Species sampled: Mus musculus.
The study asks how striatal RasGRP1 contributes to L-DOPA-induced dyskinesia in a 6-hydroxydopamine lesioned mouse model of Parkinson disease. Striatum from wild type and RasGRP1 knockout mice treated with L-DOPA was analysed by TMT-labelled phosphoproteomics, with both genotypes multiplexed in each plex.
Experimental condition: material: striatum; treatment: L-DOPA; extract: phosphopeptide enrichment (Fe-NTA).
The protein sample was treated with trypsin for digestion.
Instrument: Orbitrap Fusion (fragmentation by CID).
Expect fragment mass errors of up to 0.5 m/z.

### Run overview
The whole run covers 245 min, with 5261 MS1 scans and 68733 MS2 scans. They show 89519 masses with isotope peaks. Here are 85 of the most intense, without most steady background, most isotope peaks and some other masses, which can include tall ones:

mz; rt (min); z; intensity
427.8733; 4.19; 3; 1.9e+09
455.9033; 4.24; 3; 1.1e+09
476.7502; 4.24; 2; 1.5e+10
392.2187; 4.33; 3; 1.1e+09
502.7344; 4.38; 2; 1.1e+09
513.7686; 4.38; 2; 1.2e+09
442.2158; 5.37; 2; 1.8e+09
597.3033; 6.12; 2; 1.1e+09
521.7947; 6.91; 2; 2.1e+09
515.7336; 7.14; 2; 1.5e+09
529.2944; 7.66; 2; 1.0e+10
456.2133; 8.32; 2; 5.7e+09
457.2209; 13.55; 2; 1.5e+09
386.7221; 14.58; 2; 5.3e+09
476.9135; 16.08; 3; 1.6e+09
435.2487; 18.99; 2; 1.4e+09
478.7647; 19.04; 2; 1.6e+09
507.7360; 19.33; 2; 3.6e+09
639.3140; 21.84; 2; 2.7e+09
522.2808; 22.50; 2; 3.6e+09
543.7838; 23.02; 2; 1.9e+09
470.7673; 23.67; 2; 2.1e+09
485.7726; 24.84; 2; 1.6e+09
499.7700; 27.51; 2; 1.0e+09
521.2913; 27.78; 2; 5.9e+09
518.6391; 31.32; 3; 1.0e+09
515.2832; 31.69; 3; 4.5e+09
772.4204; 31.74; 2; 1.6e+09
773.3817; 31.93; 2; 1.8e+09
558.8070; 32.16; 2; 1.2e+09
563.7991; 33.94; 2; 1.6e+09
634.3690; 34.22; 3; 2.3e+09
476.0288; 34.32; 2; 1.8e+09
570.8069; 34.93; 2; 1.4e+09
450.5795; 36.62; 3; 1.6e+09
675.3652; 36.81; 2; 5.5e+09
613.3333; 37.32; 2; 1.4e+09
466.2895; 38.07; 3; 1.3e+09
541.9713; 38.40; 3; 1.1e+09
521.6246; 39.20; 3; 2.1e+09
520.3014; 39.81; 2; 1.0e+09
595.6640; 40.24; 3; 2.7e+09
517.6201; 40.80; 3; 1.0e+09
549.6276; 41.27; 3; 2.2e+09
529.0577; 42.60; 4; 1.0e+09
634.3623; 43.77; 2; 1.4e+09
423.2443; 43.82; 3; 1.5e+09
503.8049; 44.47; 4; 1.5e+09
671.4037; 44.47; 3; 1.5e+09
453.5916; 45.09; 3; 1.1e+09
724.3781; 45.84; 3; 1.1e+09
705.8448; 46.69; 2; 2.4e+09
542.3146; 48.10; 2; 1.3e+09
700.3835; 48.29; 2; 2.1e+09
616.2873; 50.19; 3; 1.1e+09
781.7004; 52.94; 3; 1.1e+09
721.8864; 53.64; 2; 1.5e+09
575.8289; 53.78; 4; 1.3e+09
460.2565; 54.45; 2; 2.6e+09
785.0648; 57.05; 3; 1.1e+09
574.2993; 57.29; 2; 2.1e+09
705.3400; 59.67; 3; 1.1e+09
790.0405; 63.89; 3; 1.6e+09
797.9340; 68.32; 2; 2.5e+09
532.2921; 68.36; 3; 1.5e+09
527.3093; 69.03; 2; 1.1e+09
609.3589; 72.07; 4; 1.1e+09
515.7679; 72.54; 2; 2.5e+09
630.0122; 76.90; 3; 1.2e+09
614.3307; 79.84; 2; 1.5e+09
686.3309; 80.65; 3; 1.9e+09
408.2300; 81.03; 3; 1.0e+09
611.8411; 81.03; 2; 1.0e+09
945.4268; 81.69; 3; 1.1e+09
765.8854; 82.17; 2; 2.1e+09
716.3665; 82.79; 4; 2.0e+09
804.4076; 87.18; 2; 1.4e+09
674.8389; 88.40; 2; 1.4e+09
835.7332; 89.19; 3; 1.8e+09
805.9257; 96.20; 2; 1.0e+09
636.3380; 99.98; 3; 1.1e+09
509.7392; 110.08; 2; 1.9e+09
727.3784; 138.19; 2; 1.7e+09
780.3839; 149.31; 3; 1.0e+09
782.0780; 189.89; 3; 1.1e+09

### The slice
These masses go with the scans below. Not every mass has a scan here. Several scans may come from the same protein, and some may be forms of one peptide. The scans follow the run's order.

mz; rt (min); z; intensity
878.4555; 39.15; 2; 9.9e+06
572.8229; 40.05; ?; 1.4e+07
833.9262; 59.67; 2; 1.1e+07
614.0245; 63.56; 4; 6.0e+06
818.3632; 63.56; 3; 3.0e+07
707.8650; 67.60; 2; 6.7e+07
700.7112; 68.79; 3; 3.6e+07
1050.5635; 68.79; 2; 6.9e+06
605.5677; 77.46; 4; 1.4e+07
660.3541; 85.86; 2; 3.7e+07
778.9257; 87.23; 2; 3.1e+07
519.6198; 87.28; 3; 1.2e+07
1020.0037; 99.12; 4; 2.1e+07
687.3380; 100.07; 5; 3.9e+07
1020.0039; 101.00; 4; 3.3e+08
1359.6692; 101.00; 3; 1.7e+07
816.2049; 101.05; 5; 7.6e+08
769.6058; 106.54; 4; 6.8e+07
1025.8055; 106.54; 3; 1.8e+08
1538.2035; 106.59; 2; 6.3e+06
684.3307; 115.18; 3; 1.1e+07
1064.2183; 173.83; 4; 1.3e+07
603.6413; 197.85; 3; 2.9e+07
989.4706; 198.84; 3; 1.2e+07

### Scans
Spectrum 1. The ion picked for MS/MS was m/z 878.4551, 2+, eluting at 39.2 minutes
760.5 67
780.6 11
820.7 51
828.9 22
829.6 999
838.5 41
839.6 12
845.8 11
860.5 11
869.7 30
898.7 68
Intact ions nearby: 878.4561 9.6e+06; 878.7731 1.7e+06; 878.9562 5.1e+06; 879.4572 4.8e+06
Interpretation: (tmt)-IK(tmt)ES(ph)PSEQGSR, 55%
Protein: Calmin (Clmn, Q8C5W0), if the peptide is right
Labelled peaks:
760.5  y7
869.7  prec-H2O 2+
898.7  b4-H3PO4

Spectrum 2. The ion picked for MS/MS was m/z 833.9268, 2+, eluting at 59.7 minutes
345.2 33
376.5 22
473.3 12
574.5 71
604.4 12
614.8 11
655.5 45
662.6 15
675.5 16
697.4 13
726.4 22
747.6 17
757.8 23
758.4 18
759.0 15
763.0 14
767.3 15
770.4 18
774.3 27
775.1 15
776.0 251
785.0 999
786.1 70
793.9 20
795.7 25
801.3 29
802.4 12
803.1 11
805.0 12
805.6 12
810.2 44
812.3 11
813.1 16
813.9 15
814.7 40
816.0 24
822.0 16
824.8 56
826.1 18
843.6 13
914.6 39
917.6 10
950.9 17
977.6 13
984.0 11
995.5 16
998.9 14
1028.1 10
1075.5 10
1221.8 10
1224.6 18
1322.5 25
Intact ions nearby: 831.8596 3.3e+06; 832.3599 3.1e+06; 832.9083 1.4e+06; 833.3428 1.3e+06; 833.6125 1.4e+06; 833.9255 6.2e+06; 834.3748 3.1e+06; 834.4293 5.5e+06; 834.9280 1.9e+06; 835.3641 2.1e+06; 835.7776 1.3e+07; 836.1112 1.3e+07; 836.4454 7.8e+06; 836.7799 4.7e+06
Interpretation: (tmt)-DGPSS(ph)APATPTK(tmt), 55% / (tmt)-DGPS(ph)SAPATPTK(tmt), 25%
Positional isomers that this scan does not fully resolve.
Protein: Deubiquitinating protein VCPIP1 (Vcpip1, Q8CDG3), if the peptide is right
Labelled peaks under the best match:
345.2  b1
376.5  y1
574.5  y3
655.5  b5-H3PO4
726.4  b6-H3PO4
785.0  prec-H3PO4 2+
914.6  y7
995.5  b9-H3PO4
1322.5  y11

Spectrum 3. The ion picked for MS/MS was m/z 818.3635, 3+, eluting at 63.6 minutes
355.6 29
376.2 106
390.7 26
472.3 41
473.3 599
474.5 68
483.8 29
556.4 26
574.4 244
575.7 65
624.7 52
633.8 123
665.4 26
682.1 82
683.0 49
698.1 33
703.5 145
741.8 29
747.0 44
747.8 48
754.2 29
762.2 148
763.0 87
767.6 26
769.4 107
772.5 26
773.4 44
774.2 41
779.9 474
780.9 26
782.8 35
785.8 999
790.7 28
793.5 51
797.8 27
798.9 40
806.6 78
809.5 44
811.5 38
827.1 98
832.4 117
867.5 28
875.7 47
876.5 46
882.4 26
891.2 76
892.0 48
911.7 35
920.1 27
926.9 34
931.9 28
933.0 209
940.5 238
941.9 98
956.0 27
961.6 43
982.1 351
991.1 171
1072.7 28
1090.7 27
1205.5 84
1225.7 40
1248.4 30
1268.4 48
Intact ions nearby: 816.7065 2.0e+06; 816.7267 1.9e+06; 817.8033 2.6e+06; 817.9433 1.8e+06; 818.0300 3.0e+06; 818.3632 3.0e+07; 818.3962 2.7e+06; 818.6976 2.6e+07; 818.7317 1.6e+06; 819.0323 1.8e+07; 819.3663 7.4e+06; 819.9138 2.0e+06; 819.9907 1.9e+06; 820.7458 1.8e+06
Interpretation: (tmt)-LANHDEGS(ph)DDEEEETPK(tmt), 99%
Protein: Coiled-coil and C2 domain-containing protein 1A (Cc2d1a, Q8K1A6)
Labelled peaks:
376.2  y1
390.7  b5 2+
473.3  y2
474.5  y2 isotope
556.4  y3-H2O
574.4  y3
575.7  b9-H3PO4 2+
624.7  b9 2+
633.8  b10-H3PO4 2+
665.4  b4
682.1  b10 2+
703.5  y4
762.2  b12-H3PO4 2+
785.8  prec-H3PO4 3+
811.5  b12 2+
827.1  b13-H3PO4 2+
832.4  y5
940.5  b14 2+
941.9  b15-H3PO4 2+
982.1  b15-H2O 2+
991.1  b15 2+
1205.5  y8
1248.4  b9

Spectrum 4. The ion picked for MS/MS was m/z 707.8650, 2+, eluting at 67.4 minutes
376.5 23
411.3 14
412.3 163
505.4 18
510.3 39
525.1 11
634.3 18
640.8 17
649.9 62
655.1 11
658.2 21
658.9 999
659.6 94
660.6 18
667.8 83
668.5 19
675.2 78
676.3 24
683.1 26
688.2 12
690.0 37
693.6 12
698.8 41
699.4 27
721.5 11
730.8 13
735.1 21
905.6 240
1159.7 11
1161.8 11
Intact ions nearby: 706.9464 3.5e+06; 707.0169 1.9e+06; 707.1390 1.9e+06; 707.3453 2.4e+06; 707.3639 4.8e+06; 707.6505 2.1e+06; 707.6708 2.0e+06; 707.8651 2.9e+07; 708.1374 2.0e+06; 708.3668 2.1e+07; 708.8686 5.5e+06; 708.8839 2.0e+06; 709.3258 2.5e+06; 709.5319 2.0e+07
Interpretation: (tmt)-LS(ph)PSSEEK(tmt), 99%
Protein: DnaJ homolog subfamily B member 2 (Dnajb2, Q9QYI5)
Labelled peaks:
376.5  y1
412.3  b2-H3PO4
505.4  y2
510.3  b2
658.9  prec-H3PO4 2+
905.6  y6

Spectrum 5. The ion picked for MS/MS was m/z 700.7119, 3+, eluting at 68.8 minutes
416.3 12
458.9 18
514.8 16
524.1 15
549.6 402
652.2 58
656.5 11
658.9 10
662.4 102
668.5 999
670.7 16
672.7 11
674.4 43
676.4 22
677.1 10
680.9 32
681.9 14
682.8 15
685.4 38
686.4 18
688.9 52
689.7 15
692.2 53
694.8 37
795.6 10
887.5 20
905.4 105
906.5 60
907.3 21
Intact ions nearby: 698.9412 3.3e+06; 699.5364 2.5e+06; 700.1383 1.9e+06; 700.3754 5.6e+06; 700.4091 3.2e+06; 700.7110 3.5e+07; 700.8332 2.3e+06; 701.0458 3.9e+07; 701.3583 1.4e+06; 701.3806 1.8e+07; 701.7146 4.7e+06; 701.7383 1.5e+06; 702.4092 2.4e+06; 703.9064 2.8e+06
Interpretation: (tmt)-GEAAK(tmt)LS(ph)PSSEEK(tmt), 85%
Protein: DnaJ homolog subfamily B member 2 (Dnajb2, Q9QYI5)
Labelled peaks:
549.6  b7-H3PO4 2+
668.5  prec-H3PO4 3+
694.8  prec-H2O 3+
905.4  y6
906.5  y6 isotope

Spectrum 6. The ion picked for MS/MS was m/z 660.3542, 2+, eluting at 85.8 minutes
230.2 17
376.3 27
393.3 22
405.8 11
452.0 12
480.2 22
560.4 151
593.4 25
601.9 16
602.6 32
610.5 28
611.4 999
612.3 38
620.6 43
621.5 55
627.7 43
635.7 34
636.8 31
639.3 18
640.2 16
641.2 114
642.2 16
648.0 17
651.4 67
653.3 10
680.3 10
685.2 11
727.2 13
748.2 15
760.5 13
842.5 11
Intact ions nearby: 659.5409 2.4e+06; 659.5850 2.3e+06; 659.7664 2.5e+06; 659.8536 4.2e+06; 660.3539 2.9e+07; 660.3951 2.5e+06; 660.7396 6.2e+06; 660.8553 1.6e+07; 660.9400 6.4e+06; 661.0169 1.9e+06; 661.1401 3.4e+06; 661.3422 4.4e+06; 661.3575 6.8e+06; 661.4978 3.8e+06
Interpretation: (tmt)-YSLS(ph)PSK(tmt), 90% / (tmt)-YSLSPS(ph)K(tmt), 5%
Positional isomers that this scan does not fully resolve.
Protein: E3 SUMO-protein ligase RanBP2 (Ranbp2, Q9ERU9)
Labelled peaks under the best match:
376.3  y1
393.3  b1
480.2  b2
560.4  y3
593.4  b3
611.4  prec-H3PO4 2+
651.4  prec-H2O 2+

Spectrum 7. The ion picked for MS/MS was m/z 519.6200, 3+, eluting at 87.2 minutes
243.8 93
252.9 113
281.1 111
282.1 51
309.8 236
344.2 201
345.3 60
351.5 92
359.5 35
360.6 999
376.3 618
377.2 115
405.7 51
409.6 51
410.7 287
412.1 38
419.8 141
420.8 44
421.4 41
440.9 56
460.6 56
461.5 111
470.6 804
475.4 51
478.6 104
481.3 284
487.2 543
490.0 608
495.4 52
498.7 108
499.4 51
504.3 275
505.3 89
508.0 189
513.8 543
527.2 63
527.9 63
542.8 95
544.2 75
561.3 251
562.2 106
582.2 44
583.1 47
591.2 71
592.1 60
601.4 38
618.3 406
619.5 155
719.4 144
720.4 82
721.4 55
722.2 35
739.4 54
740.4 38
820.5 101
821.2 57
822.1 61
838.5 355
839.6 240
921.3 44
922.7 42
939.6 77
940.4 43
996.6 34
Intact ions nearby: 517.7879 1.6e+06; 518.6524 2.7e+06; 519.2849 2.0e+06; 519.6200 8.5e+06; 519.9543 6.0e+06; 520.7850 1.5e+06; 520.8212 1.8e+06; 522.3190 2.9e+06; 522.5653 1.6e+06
Interpretation: (tmt)-GLS(ph)ATVTGGQK(tmt), 95%
Protein: Myelin proteolipid protein (Plp1, P60202)
Labelled peaks:
252.9  y2 2+
281.1  y3 2+
309.8  y4 2+
360.6  y5 2+
376.3  y1
377.2  y1 isotope
410.7  b6-H2O 2+
419.8  b6 2+
421.4  b7-H3PO4 2+
470.6  b7 2+
487.2  prec-H3PO4 3+
490.0  b8-H2O 2+
498.7  b8 2+
504.3  y2
505.3  y2 isotope
513.8  prec-H2O 3+
542.8  b10-H3PO4 2+
561.3  y3
562.2  y3 isotope
591.2  b10 2+
601.4  y4-NH3
618.3  y4
619.5  y4 isotope
719.4  y5
720.4  y5 isotope
739.4  b5
838.5  b6
839.6  b6 isotope
939.6  b7
940.4  b7 isotope

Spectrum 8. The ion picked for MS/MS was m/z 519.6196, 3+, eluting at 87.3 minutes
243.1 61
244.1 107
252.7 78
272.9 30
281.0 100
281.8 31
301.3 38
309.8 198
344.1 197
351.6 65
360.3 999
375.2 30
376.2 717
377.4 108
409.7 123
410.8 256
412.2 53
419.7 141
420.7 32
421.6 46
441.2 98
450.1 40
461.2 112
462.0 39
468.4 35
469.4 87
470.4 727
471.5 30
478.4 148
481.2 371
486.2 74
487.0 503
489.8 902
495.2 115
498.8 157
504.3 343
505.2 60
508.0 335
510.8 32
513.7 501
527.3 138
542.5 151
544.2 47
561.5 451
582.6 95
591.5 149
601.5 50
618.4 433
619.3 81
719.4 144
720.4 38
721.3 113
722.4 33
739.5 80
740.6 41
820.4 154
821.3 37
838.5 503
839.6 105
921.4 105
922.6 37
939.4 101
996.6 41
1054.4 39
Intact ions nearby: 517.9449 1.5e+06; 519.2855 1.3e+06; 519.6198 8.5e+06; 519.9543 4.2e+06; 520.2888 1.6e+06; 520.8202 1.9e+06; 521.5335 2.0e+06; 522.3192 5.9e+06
Same precursor as scan 7 and at about the same time. The peaks in common include scan 7's y1, y2, y2 2+, y3, y4, y4 2+, y5 and y5 2+.
Interpretation: (tmt)-GLS(ph)ATVTGGQK(tmt), 95%
Protein: Myelin proteolipid protein (Plp1, P60202)
Labelled peaks:
252.7  y2 2+
309.8  y4 2+
360.3  y5 2+
376.2  y1
377.4  y1 isotope
409.7  y6 2+
410.8  b6-H2O 2+
419.7  b6 2+
461.2  b7-H2O 2+
469.4  b3-H3PO4
470.4  b7 2+
478.4  b9-H3PO4 2+
487.0  prec-H3PO4 3+
489.8  b8-H2O 2+
498.8  b8 2+
504.3  y2
505.2  y2 isotope
513.7  prec-H2O 3+
527.3  b9 2+
542.5  b10-H3PO4 2+
561.5  y3
591.5  b10 2+
618.4  y4
619.3  y4 isotope
719.4  y5
720.4  y5 isotope
721.3  b5-H2O
722.4  b5-H2O isotope
739.5  b5
820.4  b6-H2O
821.3  b6-H2O isotope
838.5  b6
839.6  b6 isotope
939.4  b7
996.6  b8

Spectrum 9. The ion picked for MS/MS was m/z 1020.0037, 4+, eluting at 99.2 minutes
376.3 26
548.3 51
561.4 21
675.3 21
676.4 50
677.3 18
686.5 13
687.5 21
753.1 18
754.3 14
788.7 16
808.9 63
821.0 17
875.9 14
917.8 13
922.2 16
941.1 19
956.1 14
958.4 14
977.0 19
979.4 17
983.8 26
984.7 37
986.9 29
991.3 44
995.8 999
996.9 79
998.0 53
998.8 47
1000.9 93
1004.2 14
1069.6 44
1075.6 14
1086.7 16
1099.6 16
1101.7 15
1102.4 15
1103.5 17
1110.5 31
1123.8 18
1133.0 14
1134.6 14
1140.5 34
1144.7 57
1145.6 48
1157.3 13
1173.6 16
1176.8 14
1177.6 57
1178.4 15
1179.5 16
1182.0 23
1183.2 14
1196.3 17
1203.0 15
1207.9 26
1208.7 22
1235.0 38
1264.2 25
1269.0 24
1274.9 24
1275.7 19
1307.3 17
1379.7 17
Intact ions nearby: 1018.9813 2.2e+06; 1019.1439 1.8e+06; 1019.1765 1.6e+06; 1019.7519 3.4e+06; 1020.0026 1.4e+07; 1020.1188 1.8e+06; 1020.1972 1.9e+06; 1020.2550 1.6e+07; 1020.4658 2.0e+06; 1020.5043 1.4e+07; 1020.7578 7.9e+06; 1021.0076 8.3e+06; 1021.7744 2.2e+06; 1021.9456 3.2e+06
Interpretation: (tmt)-ESDDK(tmt)PEIEDVGS(ph)DEEEEEK(tmt)K(tmt)DGDK(tmt), 98%
Protein: Heat shock protein HSP 90-alpha (Hsp90aa1, P07901)
Labelled peaks:
376.3  y1
548.3  y3
561.4  b3
676.4  b4
677.3  b4 isotope
808.9  b10 2+
995.8  prec-H3PO4 4+
1069.6  y12 2+

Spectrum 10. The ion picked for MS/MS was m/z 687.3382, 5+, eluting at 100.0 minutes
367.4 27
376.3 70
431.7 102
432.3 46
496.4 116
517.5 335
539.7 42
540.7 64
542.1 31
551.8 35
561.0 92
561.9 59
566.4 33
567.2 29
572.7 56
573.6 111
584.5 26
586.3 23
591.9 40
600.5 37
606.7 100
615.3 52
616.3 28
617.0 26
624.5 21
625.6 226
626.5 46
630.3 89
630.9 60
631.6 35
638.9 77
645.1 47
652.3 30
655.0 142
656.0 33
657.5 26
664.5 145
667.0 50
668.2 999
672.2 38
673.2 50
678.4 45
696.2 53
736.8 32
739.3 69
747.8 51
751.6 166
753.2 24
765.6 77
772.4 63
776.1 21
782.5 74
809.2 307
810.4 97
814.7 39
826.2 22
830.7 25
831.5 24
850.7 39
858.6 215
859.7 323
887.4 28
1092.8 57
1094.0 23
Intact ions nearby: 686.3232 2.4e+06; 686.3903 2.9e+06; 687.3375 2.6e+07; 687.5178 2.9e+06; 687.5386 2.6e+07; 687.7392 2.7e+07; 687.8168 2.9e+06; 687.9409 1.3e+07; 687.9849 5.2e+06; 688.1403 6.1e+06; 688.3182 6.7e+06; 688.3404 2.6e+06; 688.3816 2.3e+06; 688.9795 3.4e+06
Interpretation: (tmt)-ESDDK(tmt)PEIEDVGS(ph)DEEEEEK(tmt)K(tmt), 99%
Protein: Heat shock protein HSP 90-alpha (Hsp90aa1, P07901)
Labelled peaks:
376.3  y1
431.7  y3 2+
496.4  y4 2+
517.5  b5 2+
561.0  y5 2+
573.6  y10 3+
606.7  y11 3+
625.6  y6 2+
630.3  b7 2+
668.2  prec-H3PO4 5+
751.6  b9 2+
809.2  b10 2+
858.6  b11 2+
859.7  y10 2+

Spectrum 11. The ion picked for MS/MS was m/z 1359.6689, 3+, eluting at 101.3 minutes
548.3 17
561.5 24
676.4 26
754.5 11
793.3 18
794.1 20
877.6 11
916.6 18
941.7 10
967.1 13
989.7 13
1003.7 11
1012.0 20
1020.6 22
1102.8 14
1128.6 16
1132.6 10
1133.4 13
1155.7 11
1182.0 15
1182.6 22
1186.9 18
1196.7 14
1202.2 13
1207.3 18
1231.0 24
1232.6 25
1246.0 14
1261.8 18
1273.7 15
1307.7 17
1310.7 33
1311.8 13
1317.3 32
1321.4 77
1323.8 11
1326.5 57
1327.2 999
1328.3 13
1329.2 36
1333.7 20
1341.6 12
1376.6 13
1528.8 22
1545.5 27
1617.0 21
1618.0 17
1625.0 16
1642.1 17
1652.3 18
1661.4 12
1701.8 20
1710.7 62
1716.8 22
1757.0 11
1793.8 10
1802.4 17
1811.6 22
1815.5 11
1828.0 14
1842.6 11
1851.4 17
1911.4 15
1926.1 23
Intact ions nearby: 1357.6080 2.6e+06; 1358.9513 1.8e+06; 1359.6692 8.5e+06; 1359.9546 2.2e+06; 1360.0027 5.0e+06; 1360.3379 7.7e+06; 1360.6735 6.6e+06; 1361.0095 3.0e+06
Interpretation: (tmt)-ESDDK(tmt)PEIEDVGS(ph)DEEEEEK(tmt)K(tmt)DGDK(tmt), 90%
Protein: Heat shock protein HSP 90-alpha (Hsp90aa1, P07901)
Labelled peaks:
561.5  b3
676.4  b4
1020.6  y5
1231.0  y15 2+
1327.2  prec-H3PO4 3+
1617.0  b10
1618.0  b10 isotope
1701.8  y21 2+
1716.8  b22-H3PO4 2+

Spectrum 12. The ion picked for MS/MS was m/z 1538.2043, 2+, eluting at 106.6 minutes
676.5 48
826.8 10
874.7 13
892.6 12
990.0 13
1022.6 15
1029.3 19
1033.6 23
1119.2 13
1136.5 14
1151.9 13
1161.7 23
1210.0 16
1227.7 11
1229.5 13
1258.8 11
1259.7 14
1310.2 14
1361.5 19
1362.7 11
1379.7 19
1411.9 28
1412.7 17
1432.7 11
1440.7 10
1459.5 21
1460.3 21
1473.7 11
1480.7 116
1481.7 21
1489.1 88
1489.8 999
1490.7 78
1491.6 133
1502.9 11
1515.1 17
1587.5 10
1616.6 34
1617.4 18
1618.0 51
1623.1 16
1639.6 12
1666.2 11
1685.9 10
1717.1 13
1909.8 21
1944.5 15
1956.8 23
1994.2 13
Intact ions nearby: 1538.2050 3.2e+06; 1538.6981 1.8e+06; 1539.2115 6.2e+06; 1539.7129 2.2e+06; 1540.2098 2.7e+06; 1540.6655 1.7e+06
Interpretation: (tmt)-ESDDK(tmt)PEIEDVGS(ph)DEEEEEK(tmt), 90%
Protein: Heat shock protein HSP 90-alpha (Hsp90aa1, P07901)
Labelled peaks:
676.5  b4
1033.6  b5
1361.5  y10-H3PO4
1459.5  y10
1460.3  y10 isotope
1489.1  prec-H3PO4 2+
1616.6  b10
1956.8  b14-H3PO4

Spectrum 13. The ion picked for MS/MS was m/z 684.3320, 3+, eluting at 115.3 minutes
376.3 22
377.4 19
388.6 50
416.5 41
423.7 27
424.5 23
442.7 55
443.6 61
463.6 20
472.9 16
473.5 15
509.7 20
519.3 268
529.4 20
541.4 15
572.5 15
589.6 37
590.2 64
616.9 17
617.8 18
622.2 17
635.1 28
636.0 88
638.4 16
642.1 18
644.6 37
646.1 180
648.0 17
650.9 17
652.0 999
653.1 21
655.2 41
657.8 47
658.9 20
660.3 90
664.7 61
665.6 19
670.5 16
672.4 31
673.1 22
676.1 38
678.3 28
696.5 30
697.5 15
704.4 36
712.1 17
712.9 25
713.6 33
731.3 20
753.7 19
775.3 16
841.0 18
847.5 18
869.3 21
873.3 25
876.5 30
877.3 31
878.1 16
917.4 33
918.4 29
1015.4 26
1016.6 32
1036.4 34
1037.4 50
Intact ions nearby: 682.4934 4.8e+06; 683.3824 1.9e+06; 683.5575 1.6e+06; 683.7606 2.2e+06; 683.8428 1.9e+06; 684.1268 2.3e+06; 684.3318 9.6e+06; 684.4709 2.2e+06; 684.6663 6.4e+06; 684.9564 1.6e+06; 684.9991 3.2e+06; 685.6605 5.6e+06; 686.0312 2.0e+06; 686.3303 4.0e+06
Interpretation: (tmt)-TFS(ph)LDAAPADHSLGPSR, 60% / (tmt)-T(ph)FSLDAAPADHSLGPSR, 30%
Positional isomers that this scan does not fully resolve.
Protein: Rhotekin (Rtkn, Q8C6B2)
Labelled peaks under the best match:
652.0  prec-H3PO4 3+
660.3  b4-H3PO4
712.9  b12-H3PO4 2+
873.3  b5
917.4  b7-H3PO4
1015.4  b7
1036.4  y10

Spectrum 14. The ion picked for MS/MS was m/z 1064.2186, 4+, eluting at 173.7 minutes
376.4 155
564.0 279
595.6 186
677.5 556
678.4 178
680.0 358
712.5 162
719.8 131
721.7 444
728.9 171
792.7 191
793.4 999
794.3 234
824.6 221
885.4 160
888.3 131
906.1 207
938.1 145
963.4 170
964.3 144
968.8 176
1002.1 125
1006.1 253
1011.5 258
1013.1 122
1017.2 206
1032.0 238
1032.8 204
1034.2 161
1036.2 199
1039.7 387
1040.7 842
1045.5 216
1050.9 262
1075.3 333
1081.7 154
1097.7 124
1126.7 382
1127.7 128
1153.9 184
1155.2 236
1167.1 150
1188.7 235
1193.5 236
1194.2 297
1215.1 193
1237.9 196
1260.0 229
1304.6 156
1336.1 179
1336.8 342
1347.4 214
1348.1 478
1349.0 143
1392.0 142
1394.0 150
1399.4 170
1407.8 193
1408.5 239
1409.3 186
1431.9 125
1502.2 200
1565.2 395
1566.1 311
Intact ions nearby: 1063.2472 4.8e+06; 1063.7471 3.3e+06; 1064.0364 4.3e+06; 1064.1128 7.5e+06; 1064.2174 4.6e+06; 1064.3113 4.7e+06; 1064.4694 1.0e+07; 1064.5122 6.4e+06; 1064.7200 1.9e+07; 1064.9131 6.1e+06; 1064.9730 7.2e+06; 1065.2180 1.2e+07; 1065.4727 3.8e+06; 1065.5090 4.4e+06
Interpretation: (tmt)-C(cam)TIAGVAYGHVPEPEDYGC(cam)S(ph)PDEWQSSQFGDEK(tmt), 65% / (tmt)-C(cam)TIAGVAYGHVPEPEDY(ph)GC(cam)SPDEWQSSQFGDEK(tmt), 20%
Positional isomers that this scan does not fully resolve.
Protein: Phospholipid-transporting ATPase IA (Atp8a1, P70704)
Labelled peaks under the best match:
376.4  y1
564.0  y8 2+
677.5  y4
678.4  y4 isotope
680.0  b11 2+
793.4  b13 2+
824.6  y5
906.1  b15 2+
1006.1  y15-H3PO4 2+
1036.2  b17-H2O 2+
1039.7  y7
1126.7  y8
1127.7  y8 isotope
1153.9  b19 2+
1194.2  y29 3+
1407.8  b23 2+

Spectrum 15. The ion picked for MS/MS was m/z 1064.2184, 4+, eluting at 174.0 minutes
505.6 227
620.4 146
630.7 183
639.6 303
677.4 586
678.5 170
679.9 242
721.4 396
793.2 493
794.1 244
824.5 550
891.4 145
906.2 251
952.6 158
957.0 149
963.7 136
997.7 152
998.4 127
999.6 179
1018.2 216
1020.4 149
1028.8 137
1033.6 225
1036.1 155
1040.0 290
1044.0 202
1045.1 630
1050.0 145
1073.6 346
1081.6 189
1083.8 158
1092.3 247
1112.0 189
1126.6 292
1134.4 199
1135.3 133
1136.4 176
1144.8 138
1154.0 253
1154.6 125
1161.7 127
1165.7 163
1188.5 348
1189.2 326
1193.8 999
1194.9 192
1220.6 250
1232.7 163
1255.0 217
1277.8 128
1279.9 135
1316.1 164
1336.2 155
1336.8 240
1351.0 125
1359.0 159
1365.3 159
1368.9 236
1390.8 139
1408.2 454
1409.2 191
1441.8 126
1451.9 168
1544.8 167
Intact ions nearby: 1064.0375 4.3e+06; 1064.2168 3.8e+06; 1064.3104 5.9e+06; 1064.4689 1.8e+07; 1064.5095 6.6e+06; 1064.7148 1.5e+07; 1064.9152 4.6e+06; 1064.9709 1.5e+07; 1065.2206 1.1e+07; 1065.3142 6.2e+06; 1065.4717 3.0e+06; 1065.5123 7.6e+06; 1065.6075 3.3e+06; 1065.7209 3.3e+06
Interpretation: (tmt)-C(cam)TIAGVAYGHVPEPEDYGC(cam)S(ph)PDEWQSSQFGDEK(tmt), 90%
Protein: Phospholipid-transporting ATPase IA (Atp8a1, P70704)
Labelled peaks:
505.6  y2
620.4  y3
630.7  b10 2+
677.4  y4
678.5  y4 isotope
679.9  b11 2+
793.2  b13 2+
824.5  y5
906.2  b15 2+
952.6  y6
963.7  b16 2+
1045.1  b17 2+ or y24 3+
1073.6  b18 2+
1083.8  y16 2+
1126.6  y8
1144.8  b19-H2O 2+
1154.0  b19 2+
1188.5  b20-H3PO4 2+
1359.0  b11 or b23-H3PO4 2+
1451.9  b24-H3PO4 2+

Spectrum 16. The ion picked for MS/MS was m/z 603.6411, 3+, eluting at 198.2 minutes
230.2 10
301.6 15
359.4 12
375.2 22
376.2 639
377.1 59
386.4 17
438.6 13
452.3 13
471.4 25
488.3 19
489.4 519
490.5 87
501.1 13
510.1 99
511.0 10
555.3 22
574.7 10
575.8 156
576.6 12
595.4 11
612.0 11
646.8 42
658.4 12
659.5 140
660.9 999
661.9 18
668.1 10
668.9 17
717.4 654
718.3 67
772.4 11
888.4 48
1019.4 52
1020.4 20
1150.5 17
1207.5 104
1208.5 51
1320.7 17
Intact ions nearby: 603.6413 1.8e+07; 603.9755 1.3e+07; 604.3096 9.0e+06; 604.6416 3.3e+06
Interpretation: (tmt)-ASS(ph)FADMMGILK(tmt), 55% / (tmt)-AS(ph)SFADMMGILK(tmt), 45%
Positional isomers that this scan does not fully resolve.
Protein: Mitochondrial fission regulator 1-like (Mtfr1l, Q9CWE0)
Labelled peaks under the best match:
376.2  y1
377.1  y1 isotope
471.4  y2-H2O
489.4  y2
490.5  y2 isotope
510.1  b7 2+ or y7-H2O 2+
555.3  b3
575.8  b8 2+
659.5  y4
660.9  b10 2+
717.4  b11 2+
888.4  b6
1019.4  b7
1020.4  b7 isotope
1150.5  b8
1207.5  b9
1208.5  b9 isotope

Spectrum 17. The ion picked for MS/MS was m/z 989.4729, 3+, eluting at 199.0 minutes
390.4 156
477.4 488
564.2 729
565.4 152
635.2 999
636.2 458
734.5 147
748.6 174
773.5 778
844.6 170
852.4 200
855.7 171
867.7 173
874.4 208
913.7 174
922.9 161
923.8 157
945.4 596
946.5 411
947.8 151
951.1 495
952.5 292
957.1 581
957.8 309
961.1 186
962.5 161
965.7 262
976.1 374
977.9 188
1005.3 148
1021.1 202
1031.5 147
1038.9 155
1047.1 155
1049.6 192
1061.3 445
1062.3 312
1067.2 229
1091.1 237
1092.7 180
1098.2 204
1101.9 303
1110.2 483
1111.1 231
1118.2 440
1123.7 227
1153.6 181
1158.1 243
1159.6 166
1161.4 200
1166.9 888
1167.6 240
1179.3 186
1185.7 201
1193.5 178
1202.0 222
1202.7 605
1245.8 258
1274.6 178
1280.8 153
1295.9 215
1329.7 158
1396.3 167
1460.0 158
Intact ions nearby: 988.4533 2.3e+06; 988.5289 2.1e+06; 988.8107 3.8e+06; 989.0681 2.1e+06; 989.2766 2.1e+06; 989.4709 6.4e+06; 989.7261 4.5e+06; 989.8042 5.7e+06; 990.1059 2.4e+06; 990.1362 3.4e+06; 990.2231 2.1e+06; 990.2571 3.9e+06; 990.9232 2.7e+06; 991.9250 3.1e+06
Interpretation: (tmt)-AAQSSVTAS(ph)PQTEEFFDLIASSQSR, 75% / (tmt)-AAQSSVTASPQT(ph)EEFFDLIASSQSR, 25%
Positional isomers that this scan does not fully resolve.
Protein: G-protein-signaling modulator 1 (Gpsm1, Q6IR34)
Labelled peaks under the best match:
390.4  y3
477.4  y4
564.2  y5
565.4  y5 isotope
635.2  y6
636.2  y6 isotope
748.6  y7
773.5  b6
874.4  b7
922.9  b15 2+
945.4  b8
946.5  b8 isotope
957.1  prec-H3PO4 3+
962.5  y17-H3PO4 2+
1047.1  y18 2+
1061.3  b18-H3PO4 2+
1110.2  b18 2+
1123.7  y10
1166.9  b19 2+
1202.0  b20 2+
1245.8  b21 2+

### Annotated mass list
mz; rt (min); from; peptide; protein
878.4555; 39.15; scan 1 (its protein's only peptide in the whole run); (tmt)-IK(tmt)ES(ph)PSEQGSR (uncertain); Clmn, if the peptide is right (rests on one peptide)
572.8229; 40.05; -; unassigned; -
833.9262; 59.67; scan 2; (tmt)-DGPSS(ph)APATPTK(tmt) (uncertain); Vcpip1, if the peptide is right
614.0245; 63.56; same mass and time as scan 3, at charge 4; (tmt)-LANHDEGS(ph)DDEEEETPK(tmt); Cc2d1a
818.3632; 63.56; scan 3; (tmt)-LANHDEGS(ph)DDEEEETPK(tmt); Cc2d1a
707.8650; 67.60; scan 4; (tmt)-LS(ph)PSSEEK(tmt); Dnajb2
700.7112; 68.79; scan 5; (tmt)-GEAAK(tmt)LS(ph)PSSEEK(tmt); Dnajb2
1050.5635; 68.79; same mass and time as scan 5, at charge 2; (tmt)-GEAAK(tmt)LS(ph)PSSEEK(tmt); Dnajb2
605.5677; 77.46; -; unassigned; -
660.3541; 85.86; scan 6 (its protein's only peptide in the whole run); (tmt)-YSLS(ph)PSK(tmt) (site uncertain); Ranbp2 (rests on one peptide)
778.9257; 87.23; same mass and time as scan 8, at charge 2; (tmt)-GLS(ph)ATVTGGQK(tmt); Plp1
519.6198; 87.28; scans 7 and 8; (tmt)-GLS(ph)ATVTGGQK(tmt); Plp1
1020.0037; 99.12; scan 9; (tmt)-ESDDK(tmt)PEIEDVGS(ph)DEEEEEK(tmt)K(tmt)DGDK(tmt); Hsp90aa1
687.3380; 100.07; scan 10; (tmt)-ESDDK(tmt)PEIEDVGS(ph)DEEEEEK(tmt)K(tmt); Hsp90aa1
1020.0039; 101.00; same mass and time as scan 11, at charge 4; (tmt)-ESDDK(tmt)PEIEDVGS(ph)DEEEEEK(tmt)K(tmt)DGDK(tmt); Hsp90aa1
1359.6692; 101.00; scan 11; (tmt)-ESDDK(tmt)PEIEDVGS(ph)DEEEEEK(tmt)K(tmt)DGDK(tmt); Hsp90aa1
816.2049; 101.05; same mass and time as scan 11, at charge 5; (tmt)-ESDDK(tmt)PEIEDVGS(ph)DEEEEEK(tmt)K(tmt)DGDK(tmt); Hsp90aa1
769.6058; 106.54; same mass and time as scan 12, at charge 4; (tmt)-ESDDK(tmt)PEIEDVGS(ph)DEEEEEK(tmt); Hsp90aa1
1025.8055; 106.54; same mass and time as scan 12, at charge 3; (tmt)-ESDDK(tmt)PEIEDVGS(ph)DEEEEEK(tmt); Hsp90aa1
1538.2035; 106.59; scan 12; (tmt)-ESDDK(tmt)PEIEDVGS(ph)DEEEEEK(tmt); Hsp90aa1
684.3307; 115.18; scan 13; (tmt)-TFS(ph)LDAAPADHSLGPSR (site uncertain); Rtkn
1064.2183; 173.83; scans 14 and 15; (tmt)-C(cam)TIAGVAYGHVPEPEDYGC(cam)S(ph)PDEWQSSQFGDEK(tmt); Atp8a1
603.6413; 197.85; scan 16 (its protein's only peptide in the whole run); (tmt)-ASS(ph)FADMMGILK(tmt) (site uncertain); Mtfr1l (rests on one peptide)
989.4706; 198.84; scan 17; (tmt)-AAQSSVTAS(ph)PQTEEFFDLIASSQSR (site uncertain); Gpsm1

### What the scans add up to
- Scans 4 and 5: 2 peptides of DnaJ homolog subfamily B member 2 (Dnajb2, Q9QYI5). These scans cover residues 305-317 of its 324 residues.
- Scans 9, 10, 11 and 12: 3 peptides of Heat shock protein HSP 90-alpha (Hsp90aa1, P07901). These scans cover residues 251-275 of its 733 residues.